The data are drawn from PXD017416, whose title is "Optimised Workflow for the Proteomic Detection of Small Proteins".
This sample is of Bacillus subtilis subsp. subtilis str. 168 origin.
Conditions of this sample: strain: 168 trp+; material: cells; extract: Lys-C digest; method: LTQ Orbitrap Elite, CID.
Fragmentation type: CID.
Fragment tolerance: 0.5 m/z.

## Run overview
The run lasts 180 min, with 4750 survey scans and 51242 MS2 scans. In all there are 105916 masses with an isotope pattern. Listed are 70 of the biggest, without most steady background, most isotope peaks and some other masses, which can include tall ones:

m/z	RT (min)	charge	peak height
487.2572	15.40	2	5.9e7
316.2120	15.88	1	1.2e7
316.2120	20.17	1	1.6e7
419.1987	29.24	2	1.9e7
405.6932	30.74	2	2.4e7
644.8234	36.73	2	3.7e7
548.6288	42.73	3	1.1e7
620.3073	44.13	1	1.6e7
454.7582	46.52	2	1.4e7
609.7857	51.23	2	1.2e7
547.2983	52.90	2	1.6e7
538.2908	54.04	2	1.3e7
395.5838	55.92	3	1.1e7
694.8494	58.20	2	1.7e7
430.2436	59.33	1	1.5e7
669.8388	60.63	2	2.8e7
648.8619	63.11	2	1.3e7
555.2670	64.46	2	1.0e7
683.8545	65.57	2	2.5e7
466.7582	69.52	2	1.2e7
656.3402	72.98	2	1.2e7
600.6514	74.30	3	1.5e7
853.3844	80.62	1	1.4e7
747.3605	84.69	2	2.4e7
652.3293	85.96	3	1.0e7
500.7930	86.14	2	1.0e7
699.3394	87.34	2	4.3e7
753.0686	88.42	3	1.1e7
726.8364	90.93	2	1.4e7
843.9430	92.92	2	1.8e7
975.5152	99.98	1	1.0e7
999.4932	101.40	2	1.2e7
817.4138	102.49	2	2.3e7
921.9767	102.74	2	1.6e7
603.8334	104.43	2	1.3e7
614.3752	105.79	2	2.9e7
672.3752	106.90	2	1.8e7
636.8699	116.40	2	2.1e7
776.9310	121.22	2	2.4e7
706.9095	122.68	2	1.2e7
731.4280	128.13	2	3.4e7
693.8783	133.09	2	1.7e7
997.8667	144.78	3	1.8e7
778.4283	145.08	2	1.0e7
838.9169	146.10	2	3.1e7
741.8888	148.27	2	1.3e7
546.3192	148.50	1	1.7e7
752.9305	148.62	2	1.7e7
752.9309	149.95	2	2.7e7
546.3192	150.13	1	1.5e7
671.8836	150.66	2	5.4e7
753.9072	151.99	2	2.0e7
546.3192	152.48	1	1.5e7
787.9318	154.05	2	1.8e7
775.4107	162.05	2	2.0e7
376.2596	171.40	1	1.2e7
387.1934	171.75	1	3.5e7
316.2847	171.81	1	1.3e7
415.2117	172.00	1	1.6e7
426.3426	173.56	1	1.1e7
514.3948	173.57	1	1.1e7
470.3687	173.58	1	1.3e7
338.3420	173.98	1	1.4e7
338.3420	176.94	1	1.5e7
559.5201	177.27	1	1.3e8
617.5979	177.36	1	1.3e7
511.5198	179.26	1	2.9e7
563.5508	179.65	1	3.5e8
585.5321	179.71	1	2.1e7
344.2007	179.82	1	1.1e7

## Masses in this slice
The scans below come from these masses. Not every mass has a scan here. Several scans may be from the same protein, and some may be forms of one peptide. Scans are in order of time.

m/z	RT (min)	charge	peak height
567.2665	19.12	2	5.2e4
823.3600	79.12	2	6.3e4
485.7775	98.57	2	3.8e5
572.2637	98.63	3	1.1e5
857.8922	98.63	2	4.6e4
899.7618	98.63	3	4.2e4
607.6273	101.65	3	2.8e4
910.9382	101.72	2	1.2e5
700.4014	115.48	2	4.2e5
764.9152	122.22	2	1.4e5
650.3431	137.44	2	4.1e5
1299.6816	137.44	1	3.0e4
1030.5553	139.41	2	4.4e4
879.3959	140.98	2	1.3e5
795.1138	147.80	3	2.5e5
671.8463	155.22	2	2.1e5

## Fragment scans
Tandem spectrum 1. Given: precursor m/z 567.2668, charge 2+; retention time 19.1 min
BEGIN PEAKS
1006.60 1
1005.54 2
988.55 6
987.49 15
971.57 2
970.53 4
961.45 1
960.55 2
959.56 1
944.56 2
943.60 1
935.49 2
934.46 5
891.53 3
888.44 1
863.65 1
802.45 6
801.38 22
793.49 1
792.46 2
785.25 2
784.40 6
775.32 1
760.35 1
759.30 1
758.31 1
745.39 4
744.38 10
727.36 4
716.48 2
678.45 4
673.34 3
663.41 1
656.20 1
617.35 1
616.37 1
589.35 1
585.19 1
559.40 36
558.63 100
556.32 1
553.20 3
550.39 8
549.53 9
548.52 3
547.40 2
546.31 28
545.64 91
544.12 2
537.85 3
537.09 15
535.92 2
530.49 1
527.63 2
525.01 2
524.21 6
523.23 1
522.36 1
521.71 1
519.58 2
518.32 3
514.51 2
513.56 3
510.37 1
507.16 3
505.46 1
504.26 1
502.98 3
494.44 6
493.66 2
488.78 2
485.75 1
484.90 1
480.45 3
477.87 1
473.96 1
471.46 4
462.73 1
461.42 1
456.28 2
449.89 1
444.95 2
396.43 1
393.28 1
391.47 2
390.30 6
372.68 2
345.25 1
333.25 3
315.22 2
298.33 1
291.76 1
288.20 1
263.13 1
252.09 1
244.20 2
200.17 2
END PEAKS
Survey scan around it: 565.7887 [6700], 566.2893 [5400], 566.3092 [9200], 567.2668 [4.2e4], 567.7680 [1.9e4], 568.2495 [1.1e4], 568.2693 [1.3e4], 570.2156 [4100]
Proposed peptides: {"(carb)-RAANC(cam)GAGWK": "good"}
From: Antilisterial bacteriocin subtilosin biosynthesis protein AlbA (albA, P71011)
Annotation:
333.25,y2+
390.30,y3+
391.47,y3+ isotope
518.32,y5+
558.63,p-H2O++
673.34,b6+
678.45,y6+
727.36,b7-NH3+
744.38,b7+
745.39,b7+ isotope
784.40,b8-NH3+
785.25,b8-NH3+ isotope
801.38,b8+
802.45,b8+ isotope
934.46,y9+
935.49,y9+ isotope
970.53,b9-NH3+
971.57,b9-NH3+ isotope
987.49,b9+
988.55,b9+ isotope

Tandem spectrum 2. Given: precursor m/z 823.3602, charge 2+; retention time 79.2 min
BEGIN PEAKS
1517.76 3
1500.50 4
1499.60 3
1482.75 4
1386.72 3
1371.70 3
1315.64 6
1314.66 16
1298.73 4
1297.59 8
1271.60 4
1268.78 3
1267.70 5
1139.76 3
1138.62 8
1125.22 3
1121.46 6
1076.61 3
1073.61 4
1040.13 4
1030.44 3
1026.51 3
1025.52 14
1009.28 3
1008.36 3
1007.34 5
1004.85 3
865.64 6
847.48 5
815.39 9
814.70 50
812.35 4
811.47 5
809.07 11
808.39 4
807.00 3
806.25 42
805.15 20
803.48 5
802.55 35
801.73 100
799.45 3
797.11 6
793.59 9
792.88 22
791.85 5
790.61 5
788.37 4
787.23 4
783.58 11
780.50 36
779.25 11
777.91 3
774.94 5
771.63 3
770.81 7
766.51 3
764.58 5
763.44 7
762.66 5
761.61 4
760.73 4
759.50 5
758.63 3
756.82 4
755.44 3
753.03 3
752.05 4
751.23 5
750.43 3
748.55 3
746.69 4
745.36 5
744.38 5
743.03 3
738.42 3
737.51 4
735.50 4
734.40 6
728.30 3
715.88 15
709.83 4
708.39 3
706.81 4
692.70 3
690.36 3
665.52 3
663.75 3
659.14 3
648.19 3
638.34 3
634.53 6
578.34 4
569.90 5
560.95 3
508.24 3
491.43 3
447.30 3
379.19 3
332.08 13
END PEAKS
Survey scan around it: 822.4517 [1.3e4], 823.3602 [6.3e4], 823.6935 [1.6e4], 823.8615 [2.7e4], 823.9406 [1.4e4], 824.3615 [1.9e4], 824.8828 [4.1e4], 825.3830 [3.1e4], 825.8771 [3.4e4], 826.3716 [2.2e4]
Proposed peptides: {"(carb)-TAYELC(cam)MRMDGQK": "fair"}
From: Antilisterial bacteriocin subtilosin biosynthesis protein AlbA (albA, P71011), if the peptide is right
Annotation:
332.08,y3+
379.19,b3+
447.30,y4+
508.24,b4+
578.34,y5+
715.88,y11++
734.40,y6+
763.44,b6-H2O+
814.70,p-H2O++
847.48,y7-H2O+
1025.52,y8+
1026.51,y8+ isotope
1138.62,y9+
1139.76,y9+ isotope
1267.70,y10+
1268.78,y10+ isotope
1297.59,b10-NH3+
1298.73,b10-NH3+ isotope
1314.66,b10+
1315.64,b10+ isotope
1371.70,b11+
1482.75,b12-NH3+
1499.60,b12+

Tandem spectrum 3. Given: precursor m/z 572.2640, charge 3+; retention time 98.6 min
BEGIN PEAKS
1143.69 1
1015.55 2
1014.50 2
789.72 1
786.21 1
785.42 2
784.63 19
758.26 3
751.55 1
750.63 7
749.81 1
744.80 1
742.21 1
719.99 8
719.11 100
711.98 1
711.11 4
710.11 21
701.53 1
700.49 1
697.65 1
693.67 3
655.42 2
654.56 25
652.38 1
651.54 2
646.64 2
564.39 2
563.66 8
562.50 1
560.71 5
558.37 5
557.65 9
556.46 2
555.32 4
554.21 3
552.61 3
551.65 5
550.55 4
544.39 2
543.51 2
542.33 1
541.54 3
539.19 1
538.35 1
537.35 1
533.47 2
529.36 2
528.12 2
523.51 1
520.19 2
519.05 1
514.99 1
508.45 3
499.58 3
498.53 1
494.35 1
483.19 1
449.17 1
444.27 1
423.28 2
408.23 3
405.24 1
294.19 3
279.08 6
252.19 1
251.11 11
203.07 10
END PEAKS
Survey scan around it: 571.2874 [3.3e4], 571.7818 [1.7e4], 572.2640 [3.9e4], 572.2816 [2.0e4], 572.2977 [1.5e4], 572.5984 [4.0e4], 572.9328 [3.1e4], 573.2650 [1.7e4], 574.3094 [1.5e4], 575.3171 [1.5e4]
Proposed peptides: {"FMEYEQHVIDEFK": "firm"}
From: Antilisterial bacteriocin subtilosin biosynthesis protein AlbA (albA, P71011)
Annotation:
203.07,y3-H2O++
251.11,a2+
279.08,b2+
294.19,y2+
408.23,b3+
508.45,y8++
563.66,y9-H2O++
654.56,y10++
710.11,y11-H2O++
719.11,y11++
784.63,y12++

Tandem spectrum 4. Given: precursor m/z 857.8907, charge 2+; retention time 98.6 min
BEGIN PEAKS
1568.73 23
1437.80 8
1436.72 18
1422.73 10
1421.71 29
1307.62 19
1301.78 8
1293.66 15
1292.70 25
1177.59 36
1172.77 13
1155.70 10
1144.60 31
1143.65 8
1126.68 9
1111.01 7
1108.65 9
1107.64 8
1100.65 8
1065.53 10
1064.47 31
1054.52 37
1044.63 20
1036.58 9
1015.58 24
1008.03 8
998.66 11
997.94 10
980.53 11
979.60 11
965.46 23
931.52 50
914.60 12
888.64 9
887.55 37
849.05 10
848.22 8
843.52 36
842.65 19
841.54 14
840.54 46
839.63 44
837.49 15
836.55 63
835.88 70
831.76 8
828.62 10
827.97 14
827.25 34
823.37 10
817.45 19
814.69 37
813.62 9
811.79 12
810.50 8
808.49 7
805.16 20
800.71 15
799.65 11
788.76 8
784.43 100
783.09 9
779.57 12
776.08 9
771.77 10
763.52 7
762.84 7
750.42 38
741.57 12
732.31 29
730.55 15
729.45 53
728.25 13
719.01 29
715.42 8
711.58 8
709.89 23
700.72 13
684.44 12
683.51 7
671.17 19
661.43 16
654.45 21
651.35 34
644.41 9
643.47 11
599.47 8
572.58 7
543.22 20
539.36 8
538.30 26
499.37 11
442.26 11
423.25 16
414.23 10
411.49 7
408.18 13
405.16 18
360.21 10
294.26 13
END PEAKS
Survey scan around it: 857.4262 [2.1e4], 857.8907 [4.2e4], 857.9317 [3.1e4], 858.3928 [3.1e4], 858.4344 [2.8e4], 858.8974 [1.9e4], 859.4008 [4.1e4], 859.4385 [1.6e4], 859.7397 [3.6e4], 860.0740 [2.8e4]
Same neutral mass as scan 3, in a different charge state and at about the same time. Shared peaks include scan 3's b3+, y2+, y10++, y11++ and y12++.
Proposed peptides: {"FMEYEQHVIDEFK": "firm"}
From: Antilisterial bacteriocin subtilosin biosynthesis protein AlbA (albA, P71011)
Annotation:
294.26,y2+
408.18,b3+
423.25,y3+
538.30,y4+
539.36,y4+ isotope
543.22,a4+
651.35,y5+
654.45,y10++
719.01,y11++
750.42,y6+
784.43,y12++
849.05,p-H2O++
887.55,y7+
888.64,y7+ isotope
965.46,b7+
1015.58,y8+
1064.47,b8+
1065.53,b8+ isotope
1144.60,y9+
1177.59,b9+
1292.70,b10+
1293.66,b10+ isotope
1307.62,y10+
1421.71,b11+
1422.73,b11+ isotope
1436.72,y11+
1437.80,y11+ isotope
1568.73,b12+

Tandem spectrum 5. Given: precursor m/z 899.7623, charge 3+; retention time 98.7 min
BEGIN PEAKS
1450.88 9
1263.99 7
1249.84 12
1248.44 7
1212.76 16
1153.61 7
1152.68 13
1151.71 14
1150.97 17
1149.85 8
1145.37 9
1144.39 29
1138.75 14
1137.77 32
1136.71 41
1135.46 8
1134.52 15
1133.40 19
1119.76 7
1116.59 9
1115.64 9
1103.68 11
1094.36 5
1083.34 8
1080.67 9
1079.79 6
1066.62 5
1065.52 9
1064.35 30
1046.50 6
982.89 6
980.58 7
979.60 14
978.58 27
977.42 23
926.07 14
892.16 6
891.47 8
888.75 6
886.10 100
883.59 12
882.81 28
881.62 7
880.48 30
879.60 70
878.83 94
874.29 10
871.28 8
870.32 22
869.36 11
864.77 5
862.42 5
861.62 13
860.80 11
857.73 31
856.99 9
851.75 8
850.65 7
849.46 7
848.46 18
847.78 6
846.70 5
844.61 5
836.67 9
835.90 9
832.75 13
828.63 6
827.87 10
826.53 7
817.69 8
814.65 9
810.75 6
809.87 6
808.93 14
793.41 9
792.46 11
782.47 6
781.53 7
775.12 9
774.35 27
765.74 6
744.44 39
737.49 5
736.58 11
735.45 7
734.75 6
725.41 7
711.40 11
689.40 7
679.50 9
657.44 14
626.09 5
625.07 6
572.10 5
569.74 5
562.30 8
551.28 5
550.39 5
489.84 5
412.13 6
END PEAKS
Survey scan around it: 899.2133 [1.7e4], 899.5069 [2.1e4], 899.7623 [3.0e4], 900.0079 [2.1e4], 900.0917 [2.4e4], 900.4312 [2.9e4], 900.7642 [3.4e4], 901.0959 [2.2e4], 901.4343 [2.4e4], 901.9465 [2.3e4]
Proposed peptides: {"(carb)-C(cam)AHC(cam)YLESSPEALGTVSIEQFKK": "fair"}
From: Antilisterial bacteriocin subtilosin biosynthesis protein AlbA (albA, P71011), if the peptide is right
Annotation:
412.13,b3+
550.39,y4+
572.10,b4+
679.50,y5+
689.40,b11++
735.45,b5+
781.53,b13++
792.46,y6+
817.69,y15++
848.46,b6+
849.46,b6+ isotope
860.80,b15++ or y16++
977.42,b7+
978.58,y8+
979.60,y8+ isotope
1046.50,b8-H2O+
1064.35,b8+
1065.52,b8+ isotope
1079.79,y9+
1133.40,b9-H2O+
1134.52,b9-H2O+ isotope
1136.71,y10+
1137.77,y10+ isotope
1248.44,b10+
1249.84,y11+

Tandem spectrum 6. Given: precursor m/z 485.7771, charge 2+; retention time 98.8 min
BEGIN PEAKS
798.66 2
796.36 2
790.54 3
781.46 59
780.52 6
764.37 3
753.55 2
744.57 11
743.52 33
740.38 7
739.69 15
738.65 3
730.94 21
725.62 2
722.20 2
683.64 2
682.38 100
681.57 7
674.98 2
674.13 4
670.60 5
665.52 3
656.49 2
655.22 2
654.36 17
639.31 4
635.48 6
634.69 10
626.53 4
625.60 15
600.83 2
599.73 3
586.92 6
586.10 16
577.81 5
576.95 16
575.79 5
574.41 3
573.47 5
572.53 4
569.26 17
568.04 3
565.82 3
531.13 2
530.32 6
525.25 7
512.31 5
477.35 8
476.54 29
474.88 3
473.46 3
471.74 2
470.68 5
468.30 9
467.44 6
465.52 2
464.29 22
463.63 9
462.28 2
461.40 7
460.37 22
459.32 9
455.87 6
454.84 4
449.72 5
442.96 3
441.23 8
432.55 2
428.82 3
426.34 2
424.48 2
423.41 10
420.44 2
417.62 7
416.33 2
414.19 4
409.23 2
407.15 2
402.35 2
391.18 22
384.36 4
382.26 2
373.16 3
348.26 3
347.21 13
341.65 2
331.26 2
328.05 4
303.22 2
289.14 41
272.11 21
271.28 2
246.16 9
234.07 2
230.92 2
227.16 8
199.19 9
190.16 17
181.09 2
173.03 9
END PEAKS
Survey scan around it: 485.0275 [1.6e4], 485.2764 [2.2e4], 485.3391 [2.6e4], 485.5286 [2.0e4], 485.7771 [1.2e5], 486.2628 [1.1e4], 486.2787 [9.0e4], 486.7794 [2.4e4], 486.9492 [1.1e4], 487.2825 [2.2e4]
Proposed peptides: {"(carb)-QVIQLGNR": "fair"}
From: Antilisterial bacteriocin subtilosin biosynthesis protein AlbA (albA, P71011), if the peptide is right
Annotation:
272.11,y2-NH3+
289.14,y2+
384.36,b3+
459.32,y4+
512.31,b4+
682.38,b6+
796.36,b7+

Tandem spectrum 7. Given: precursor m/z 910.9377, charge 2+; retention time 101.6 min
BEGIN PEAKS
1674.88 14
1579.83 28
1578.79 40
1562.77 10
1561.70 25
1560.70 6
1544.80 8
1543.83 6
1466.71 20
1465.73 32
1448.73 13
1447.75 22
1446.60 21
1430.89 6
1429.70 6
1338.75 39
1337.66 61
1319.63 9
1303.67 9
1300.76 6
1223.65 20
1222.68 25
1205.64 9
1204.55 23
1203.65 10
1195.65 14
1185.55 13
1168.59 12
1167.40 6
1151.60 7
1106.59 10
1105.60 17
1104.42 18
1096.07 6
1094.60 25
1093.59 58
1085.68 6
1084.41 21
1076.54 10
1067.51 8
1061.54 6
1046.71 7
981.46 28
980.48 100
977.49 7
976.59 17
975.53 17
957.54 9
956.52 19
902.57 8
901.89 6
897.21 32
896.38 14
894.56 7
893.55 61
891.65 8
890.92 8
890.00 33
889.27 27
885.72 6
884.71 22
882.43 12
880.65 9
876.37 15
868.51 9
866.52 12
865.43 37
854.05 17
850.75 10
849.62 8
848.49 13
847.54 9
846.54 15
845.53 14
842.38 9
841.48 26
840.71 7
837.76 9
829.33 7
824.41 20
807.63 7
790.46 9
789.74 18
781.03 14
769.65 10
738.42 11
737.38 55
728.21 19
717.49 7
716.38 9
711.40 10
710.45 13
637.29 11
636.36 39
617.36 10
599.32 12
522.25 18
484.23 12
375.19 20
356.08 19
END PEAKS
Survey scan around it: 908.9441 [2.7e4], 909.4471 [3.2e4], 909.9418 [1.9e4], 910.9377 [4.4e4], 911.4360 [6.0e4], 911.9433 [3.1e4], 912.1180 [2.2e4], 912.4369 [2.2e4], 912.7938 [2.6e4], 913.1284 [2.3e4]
Proposed peptides: {"NQLQDELDQTNFDLK": "firm"}
From: Putative efflux system protein YvrP (yvrP, O35007)
Annotation:
356.08,b3+
375.19,y3+
484.23,b4+
522.25,y4+
599.32,b5+
636.36,y5+
637.29,y5+ isotope
728.21,b6+
737.38,y6+
738.42,y6+ isotope
824.41,b7-NH3+
841.48,b7+
842.38,b7+ isotope
854.05,y14++
865.43,y7+
866.52,y7+ isotope
901.89,p-H2O++
956.52,b8+
957.54,b8+ isotope
980.48,y8+
981.46,y8+ isotope
1067.51,b9-NH3+
1076.54,y9-NH3+
1084.41,b9+
1093.59,y9+
1094.60,y9+ isotope
1168.59,b10-NH3+
1185.55,b10+
1222.68,y10+
1223.65,y10+ isotope
1319.63,y11-H2O+
1337.66,y11+
1338.75,y11+ isotope
1429.70,b12-NH3+
1430.89,b12-NH3+ isotope
1446.60,b12+
1465.73,y12+
1466.71,y12+ isotope
1543.83,b13-H2O+
1560.70,y13-H2O+
1561.70,b13+
1562.77,b13+ isotope
1578.79,y13+
1579.83,y13+ isotope
1674.88,b14+

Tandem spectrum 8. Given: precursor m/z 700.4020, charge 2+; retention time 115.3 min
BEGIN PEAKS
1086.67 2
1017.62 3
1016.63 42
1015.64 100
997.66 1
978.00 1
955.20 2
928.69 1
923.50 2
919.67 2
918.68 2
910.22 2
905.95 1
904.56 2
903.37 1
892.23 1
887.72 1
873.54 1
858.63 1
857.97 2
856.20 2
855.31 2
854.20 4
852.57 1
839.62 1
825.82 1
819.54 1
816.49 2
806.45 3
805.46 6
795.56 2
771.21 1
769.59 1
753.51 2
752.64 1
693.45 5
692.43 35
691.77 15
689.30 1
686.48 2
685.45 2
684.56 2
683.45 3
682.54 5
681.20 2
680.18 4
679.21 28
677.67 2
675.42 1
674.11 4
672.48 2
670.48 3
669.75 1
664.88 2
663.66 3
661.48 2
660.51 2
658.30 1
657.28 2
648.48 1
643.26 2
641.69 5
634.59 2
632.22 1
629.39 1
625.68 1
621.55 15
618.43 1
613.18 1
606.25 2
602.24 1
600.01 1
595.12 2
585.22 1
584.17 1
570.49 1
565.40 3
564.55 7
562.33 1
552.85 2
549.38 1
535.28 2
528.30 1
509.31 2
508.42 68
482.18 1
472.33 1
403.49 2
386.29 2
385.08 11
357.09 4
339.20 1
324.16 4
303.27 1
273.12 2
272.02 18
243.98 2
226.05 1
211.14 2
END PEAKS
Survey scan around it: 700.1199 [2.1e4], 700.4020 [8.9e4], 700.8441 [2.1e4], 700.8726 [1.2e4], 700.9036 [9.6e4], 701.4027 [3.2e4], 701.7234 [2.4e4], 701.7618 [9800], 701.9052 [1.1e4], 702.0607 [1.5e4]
Proposed peptides: {"(carb)-DLIPIIPYERK": "good"}
From: Antilisterial bacteriocin subtilosin biosynthesis protein AlbA (albA, P71011)
Annotation:
272.02,b2+
357.09,a3+
385.08,b3+
508.42,y8++
621.55,y10++
692.43,y5+
693.45,y5+ isotope
918.68,y7+
919.67,y7+ isotope
1015.64,y8+
1016.63,y8+ isotope

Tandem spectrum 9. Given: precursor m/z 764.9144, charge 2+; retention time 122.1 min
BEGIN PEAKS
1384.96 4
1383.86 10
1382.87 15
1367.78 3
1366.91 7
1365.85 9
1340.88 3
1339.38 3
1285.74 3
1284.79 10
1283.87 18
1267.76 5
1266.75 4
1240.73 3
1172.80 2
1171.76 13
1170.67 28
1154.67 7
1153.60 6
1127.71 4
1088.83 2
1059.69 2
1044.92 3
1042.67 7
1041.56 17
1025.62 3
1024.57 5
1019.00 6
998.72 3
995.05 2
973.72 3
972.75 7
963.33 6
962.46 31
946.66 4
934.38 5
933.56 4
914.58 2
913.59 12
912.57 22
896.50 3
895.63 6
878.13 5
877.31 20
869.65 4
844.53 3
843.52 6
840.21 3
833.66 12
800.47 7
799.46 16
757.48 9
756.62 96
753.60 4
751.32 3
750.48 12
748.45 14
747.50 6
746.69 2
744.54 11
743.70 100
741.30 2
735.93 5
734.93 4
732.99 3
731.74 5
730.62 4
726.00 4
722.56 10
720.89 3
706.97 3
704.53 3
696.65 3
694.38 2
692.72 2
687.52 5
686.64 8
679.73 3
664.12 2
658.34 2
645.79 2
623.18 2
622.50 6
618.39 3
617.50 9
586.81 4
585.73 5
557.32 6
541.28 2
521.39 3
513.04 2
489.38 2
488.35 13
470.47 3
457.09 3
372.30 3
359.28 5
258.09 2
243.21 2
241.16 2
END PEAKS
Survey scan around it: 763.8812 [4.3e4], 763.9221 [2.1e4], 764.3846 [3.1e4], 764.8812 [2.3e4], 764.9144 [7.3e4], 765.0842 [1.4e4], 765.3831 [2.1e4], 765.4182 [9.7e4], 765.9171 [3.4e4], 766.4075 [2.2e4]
Proposed peptides: {"(carb)-LERDELIEELVK": "good"}
From: UPF0297 protein YrzL (yrzL, Q7WY61)
Annotation:
359.28,y3+
470.47,y4-H2O+
488.35,y4+
489.38,y4+ isotope
557.32,b4+
617.50,y5+
618.39,y5+ isotope
658.34,a5+
686.64,b5+
687.52,b5+ isotope
730.62,y6+
799.46,b6+
800.47,b6+ isotope
843.52,y7+
844.53,y7+ isotope
895.63,b7-NH3+
896.50,b7-NH3+ isotope
912.57,b7+
913.59,b7+ isotope
972.75,y8+
973.72,y8+ isotope
1024.57,b8-NH3+
1025.62,b8-NH3+ isotope
1041.56,b8+
1042.67,b8+ isotope
1153.60,b9-NH3+
1170.67,b9+
1171.76,b9+ isotope
1266.75,b10-NH3+
1283.87,b10+
1284.79,b10+ isotope
1365.85,b11-NH3+
1366.91,b11-NH3+ isotope
1382.87,b11+
1383.86,b11+ isotope

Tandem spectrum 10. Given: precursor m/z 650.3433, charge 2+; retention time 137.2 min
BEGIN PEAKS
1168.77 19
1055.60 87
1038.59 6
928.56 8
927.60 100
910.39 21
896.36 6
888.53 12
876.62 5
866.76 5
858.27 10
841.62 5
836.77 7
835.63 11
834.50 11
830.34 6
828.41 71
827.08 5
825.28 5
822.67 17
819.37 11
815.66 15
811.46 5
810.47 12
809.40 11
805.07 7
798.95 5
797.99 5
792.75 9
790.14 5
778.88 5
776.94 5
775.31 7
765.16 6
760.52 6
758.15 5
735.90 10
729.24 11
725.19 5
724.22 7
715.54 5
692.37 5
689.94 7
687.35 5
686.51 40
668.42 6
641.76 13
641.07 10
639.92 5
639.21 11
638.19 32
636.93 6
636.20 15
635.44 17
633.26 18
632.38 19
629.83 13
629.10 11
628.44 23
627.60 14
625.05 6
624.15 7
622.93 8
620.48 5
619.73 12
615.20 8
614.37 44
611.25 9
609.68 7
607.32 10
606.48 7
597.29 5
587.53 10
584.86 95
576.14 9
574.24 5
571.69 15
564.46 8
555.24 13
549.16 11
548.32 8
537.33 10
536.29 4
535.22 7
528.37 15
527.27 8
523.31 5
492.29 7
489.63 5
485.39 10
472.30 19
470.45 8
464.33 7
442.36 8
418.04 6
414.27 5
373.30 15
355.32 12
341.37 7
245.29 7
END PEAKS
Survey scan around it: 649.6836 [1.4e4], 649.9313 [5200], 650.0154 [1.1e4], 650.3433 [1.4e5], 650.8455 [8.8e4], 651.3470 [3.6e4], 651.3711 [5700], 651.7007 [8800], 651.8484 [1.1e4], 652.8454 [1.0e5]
Proposed peptides: {"NEQLEDVVQLI": "firm"}
From: Antilisterial bacteriocin subtilosin biosynthesis protein AlbA (albA, P71011)
Annotation:
245.29,y2+
355.32,y3-H2O+ or b3-NH3+
373.30,y3+
472.30,y4+
485.39,b4+
571.69,y5+
597.29,b5-NH3+
614.37,b5+
615.20,b5+ isotope
641.76,p-H2O++
668.42,y6-H2O+
686.51,y6+
687.35,y6+ isotope
729.24,b6+
810.47,b7-H2O+
815.66,y7+
828.41,b7+
927.60,b8+
1055.60,b9+
1168.77,b10+

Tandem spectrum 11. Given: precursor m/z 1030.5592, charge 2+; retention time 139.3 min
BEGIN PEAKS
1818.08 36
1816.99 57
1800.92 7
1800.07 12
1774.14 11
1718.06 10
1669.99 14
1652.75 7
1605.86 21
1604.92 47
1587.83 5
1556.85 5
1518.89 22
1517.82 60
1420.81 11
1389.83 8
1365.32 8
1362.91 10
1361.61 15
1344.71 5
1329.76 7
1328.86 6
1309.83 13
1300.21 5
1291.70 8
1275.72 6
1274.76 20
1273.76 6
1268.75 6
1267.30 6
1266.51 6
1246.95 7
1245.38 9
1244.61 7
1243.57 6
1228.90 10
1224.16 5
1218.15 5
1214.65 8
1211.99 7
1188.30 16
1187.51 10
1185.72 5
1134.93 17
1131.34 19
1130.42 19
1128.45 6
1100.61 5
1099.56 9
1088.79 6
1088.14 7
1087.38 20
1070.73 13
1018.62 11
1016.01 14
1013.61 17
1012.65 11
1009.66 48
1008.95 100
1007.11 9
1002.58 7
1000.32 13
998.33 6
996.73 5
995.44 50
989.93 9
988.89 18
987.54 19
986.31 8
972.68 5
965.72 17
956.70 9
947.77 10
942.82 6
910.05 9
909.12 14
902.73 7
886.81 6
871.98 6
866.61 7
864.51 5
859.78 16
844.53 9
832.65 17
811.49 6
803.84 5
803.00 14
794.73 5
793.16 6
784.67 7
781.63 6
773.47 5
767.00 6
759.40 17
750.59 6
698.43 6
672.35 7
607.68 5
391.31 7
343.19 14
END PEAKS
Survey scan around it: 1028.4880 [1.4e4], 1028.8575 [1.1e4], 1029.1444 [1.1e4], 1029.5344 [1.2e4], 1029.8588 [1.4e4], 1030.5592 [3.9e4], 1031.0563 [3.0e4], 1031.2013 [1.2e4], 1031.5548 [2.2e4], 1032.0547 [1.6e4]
Proposed peptides: {"(carb)-SIVISPFGEVRPC(cam)ALFPK": "speculative"}
From: Antilisterial bacteriocin subtilosin biosynthesis protein AlbA (albA, P71011), if the peptide is right
Annotation:
343.19,b3+
391.31,y3+
759.40,a7+ or y13++
803.00,y14++
832.65,y7+
844.53,b8+
859.78,y15++
909.12,y16++ or b16++
965.72,y17++
1070.73,y9-NH3+
1228.90,b11+
1273.76,y11+
1420.81,y12+
1517.82,y13+
1518.89,y13+ isotope
1556.85,b14+
1587.83,y14-NH3+
1604.92,y14+
1605.86,y14+ isotope
1669.99,b15+
1718.06,y15+
1800.07,b16-NH3+ or y16-NH3+
1816.99,y16+ or b16+

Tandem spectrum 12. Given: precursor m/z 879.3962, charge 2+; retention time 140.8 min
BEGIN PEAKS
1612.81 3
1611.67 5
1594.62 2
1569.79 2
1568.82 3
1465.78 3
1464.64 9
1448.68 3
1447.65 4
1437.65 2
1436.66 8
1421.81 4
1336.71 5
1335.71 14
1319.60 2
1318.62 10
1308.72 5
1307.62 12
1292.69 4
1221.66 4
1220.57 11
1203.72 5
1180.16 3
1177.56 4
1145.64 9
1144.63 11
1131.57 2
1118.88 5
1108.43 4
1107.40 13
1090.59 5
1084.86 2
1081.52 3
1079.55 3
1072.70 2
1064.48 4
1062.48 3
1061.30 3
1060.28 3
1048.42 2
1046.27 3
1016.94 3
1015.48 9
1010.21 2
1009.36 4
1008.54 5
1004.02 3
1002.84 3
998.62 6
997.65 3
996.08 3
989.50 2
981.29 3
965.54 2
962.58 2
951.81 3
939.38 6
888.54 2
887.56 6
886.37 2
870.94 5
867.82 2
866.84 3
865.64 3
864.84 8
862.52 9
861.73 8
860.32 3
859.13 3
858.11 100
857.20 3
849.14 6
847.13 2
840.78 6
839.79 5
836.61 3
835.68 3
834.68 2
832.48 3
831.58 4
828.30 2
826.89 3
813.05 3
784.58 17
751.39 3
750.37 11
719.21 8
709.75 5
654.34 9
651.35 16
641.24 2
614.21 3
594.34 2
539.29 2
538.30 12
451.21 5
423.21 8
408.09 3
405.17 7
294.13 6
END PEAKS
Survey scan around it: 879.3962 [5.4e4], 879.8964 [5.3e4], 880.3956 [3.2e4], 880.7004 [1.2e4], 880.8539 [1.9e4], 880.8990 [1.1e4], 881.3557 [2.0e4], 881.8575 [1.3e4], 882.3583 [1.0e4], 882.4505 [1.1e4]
Relative to scan 3, the neutral mass is about 43.01 Da heavier. The peaks in common include scan 3's y10++ and y12++. Shifted by that mass: that scan's b3+ to 451.21.
Proposed peptides: {"(carb)-FMEYEQHVIDEFK": "good"}
From: Antilisterial bacteriocin subtilosin biosynthesis protein AlbA (albA, P71011)
Annotation:
451.21,b3+
538.30,y4+
539.29,y4+ isotope
614.21,b4+
651.35,y5+
654.34,y10++
750.37,y6+
751.39,y6+ isotope
784.58,y12++
887.56,y7+
888.54,y7+ isotope
1008.54,b7+
1009.36,b7+ isotope
1015.48,y8+
1107.40,b8+
1108.43,b8+ isotope
1144.63,y9+
1145.64,y9+ isotope
1220.57,b9+
1221.66,b9+ isotope
1307.62,y10+
1308.72,y10+ isotope
1318.62,b10-NH3+
1319.60,b10-NH3+ isotope
1335.71,b10+
1336.71,b10+ isotope
1436.66,y11+
1437.65,y11+ isotope
1447.65,b11-NH3+
1448.68,b11-NH3+ isotope
1464.64,b11+
1465.78,b11+ isotope
1594.62,b12-NH3+
1611.67,b12+
1612.81,b12+ isotope

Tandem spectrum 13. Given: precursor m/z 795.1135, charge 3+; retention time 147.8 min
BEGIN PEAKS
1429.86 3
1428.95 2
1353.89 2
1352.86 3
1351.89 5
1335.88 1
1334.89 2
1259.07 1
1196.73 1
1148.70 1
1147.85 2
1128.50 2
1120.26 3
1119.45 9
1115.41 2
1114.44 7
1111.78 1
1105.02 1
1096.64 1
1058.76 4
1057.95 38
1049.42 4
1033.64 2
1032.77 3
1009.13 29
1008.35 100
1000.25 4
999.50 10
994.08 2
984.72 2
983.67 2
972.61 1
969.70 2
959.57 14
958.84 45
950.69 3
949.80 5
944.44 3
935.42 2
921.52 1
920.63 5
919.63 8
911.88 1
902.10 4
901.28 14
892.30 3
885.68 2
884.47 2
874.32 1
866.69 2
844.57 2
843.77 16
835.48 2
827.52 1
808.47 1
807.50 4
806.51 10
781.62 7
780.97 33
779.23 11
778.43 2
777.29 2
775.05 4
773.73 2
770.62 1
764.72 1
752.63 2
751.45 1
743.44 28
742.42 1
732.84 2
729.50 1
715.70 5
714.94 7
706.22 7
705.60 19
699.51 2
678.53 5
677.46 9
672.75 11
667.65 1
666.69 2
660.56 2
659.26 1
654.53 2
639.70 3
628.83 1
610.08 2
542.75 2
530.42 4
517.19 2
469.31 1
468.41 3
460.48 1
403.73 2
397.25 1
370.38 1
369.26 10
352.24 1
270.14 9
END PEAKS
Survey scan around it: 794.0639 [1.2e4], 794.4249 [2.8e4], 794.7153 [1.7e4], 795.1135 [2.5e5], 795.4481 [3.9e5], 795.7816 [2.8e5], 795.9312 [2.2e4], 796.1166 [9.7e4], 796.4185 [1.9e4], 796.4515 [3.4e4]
Proposed peptides: {"(carb)-ILVVDDEKPIADILEFNLRK": "fair"}
From: Transcriptional regulatory protein WalR (walR, P37478), if the peptide is right
Annotation:
270.14,b2+
369.26,b3+
370.38,b3+ isotope
468.41,b4+
530.42,y4+
672.75,y17+++
677.46,y5+
678.53,y5+ isotope
705.60,y18+++
714.94,y12++
743.44,y19+++
779.23,y13++
806.51,y6+
807.50,y6+ isotope
843.77,y14++
901.28,y15++
919.63,y7+
920.63,y7+ isotope
958.84,y16++
999.50,y17-NH3++ or y17-H2O++
1008.35,y17++
1057.95,y18++
1114.44,y19++
1119.45,b19++
1351.89,b12+
1352.86,b12+ isotope
1428.95,y12+

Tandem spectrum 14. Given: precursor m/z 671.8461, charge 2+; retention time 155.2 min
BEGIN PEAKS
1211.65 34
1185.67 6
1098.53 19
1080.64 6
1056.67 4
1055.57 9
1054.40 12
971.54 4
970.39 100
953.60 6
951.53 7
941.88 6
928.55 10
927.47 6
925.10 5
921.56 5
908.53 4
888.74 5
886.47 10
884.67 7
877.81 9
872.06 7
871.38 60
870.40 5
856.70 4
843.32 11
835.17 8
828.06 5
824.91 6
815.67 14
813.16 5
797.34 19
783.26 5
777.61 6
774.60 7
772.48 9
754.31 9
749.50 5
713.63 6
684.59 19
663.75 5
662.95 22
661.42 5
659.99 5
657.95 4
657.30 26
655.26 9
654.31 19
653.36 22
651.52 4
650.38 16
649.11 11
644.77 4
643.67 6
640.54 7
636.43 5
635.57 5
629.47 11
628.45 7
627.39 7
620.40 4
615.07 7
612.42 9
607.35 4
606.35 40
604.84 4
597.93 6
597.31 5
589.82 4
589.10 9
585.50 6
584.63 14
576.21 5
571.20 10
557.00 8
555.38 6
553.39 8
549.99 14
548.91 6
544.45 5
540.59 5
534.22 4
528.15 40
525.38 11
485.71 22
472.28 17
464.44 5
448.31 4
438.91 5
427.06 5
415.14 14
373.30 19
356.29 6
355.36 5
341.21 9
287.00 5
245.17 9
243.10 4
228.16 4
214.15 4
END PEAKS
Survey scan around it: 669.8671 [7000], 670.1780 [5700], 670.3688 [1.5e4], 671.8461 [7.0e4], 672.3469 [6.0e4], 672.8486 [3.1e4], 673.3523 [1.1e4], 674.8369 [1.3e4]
Relative to scan 10, this peptide measures about 43.01 Da heavier. Recurring here: scan 10's y2+, y3+ and y4+. Shifted by that mass: scan 10's b4+ to 528.15, b5+ to 657.30, b7+ to 871.38, b8+ to 970.39, b9+ to 1098.53.
Proposed peptides: {"(carb)-NEQLEDVVQLI": "good"}
From: Antilisterial bacteriocin subtilosin biosynthesis protein AlbA (albA, P71011)
Annotation:
245.17,y2+
356.29,y3-NH3+
373.30,y3+
415.14,b3+
472.28,y4+
528.15,b4+
553.39,y5-H2O+
657.30,b5+
662.95,p-H2O++
754.31,b6-H2O+
871.38,b7+
928.55,y8+
970.39,b8+
971.54,b8+ isotope
1098.53,b9+
1185.67,y10+
1211.65,b10+

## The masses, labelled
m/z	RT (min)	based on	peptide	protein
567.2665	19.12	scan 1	(carb)-RAANC(cam)GAGWK	albA
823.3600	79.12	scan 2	(carb)-TAYELC(cam)MRMDGQK (uncertain)	albA, if the peptide is right
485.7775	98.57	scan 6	(carb)-QVIQLGNR (uncertain)	albA, if the peptide is right
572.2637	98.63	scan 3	FMEYEQHVIDEFK	albA
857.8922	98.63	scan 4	FMEYEQHVIDEFK	albA
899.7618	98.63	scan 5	(carb)-C(cam)AHC(cam)YLESSPEALGTVSIEQFKK (uncertain)	albA, if the peptide is right
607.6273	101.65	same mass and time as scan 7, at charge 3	NQLQDELDQTNFDLK	yvrP
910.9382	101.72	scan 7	NQLQDELDQTNFDLK	yvrP
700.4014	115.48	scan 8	(carb)-DLIPIIPYERK	albA
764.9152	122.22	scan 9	(carb)-LERDELIEELVK	yrzL
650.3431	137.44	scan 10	NEQLEDVVQLI	albA
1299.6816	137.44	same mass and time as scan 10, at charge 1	NEQLEDVVQLI	albA
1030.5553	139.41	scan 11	(carb)-SIVISPFGEVRPC(cam)ALFPK (only a guess)	albA, if the peptide is right
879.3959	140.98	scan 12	(carb)-FMEYEQHVIDEFK	albA
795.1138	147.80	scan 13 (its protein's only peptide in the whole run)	(carb)-ILVVDDEKPIADILEFNLRK (uncertain)	walR, if the peptide is right (rests on one peptide)
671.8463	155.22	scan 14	(carb)-NEQLEDVVQLI	albA

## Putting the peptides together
- Scans 1, 3, 4, 8, 10, 12 and 14: 4 peptides of Antilisterial bacteriocin subtilosin biosynthesis protein AlbA (albA, P71011). These scans cover residues 316-349 and 438-448 of its 448 residues. Scans 2, 5, 6 and 11 may belong here too.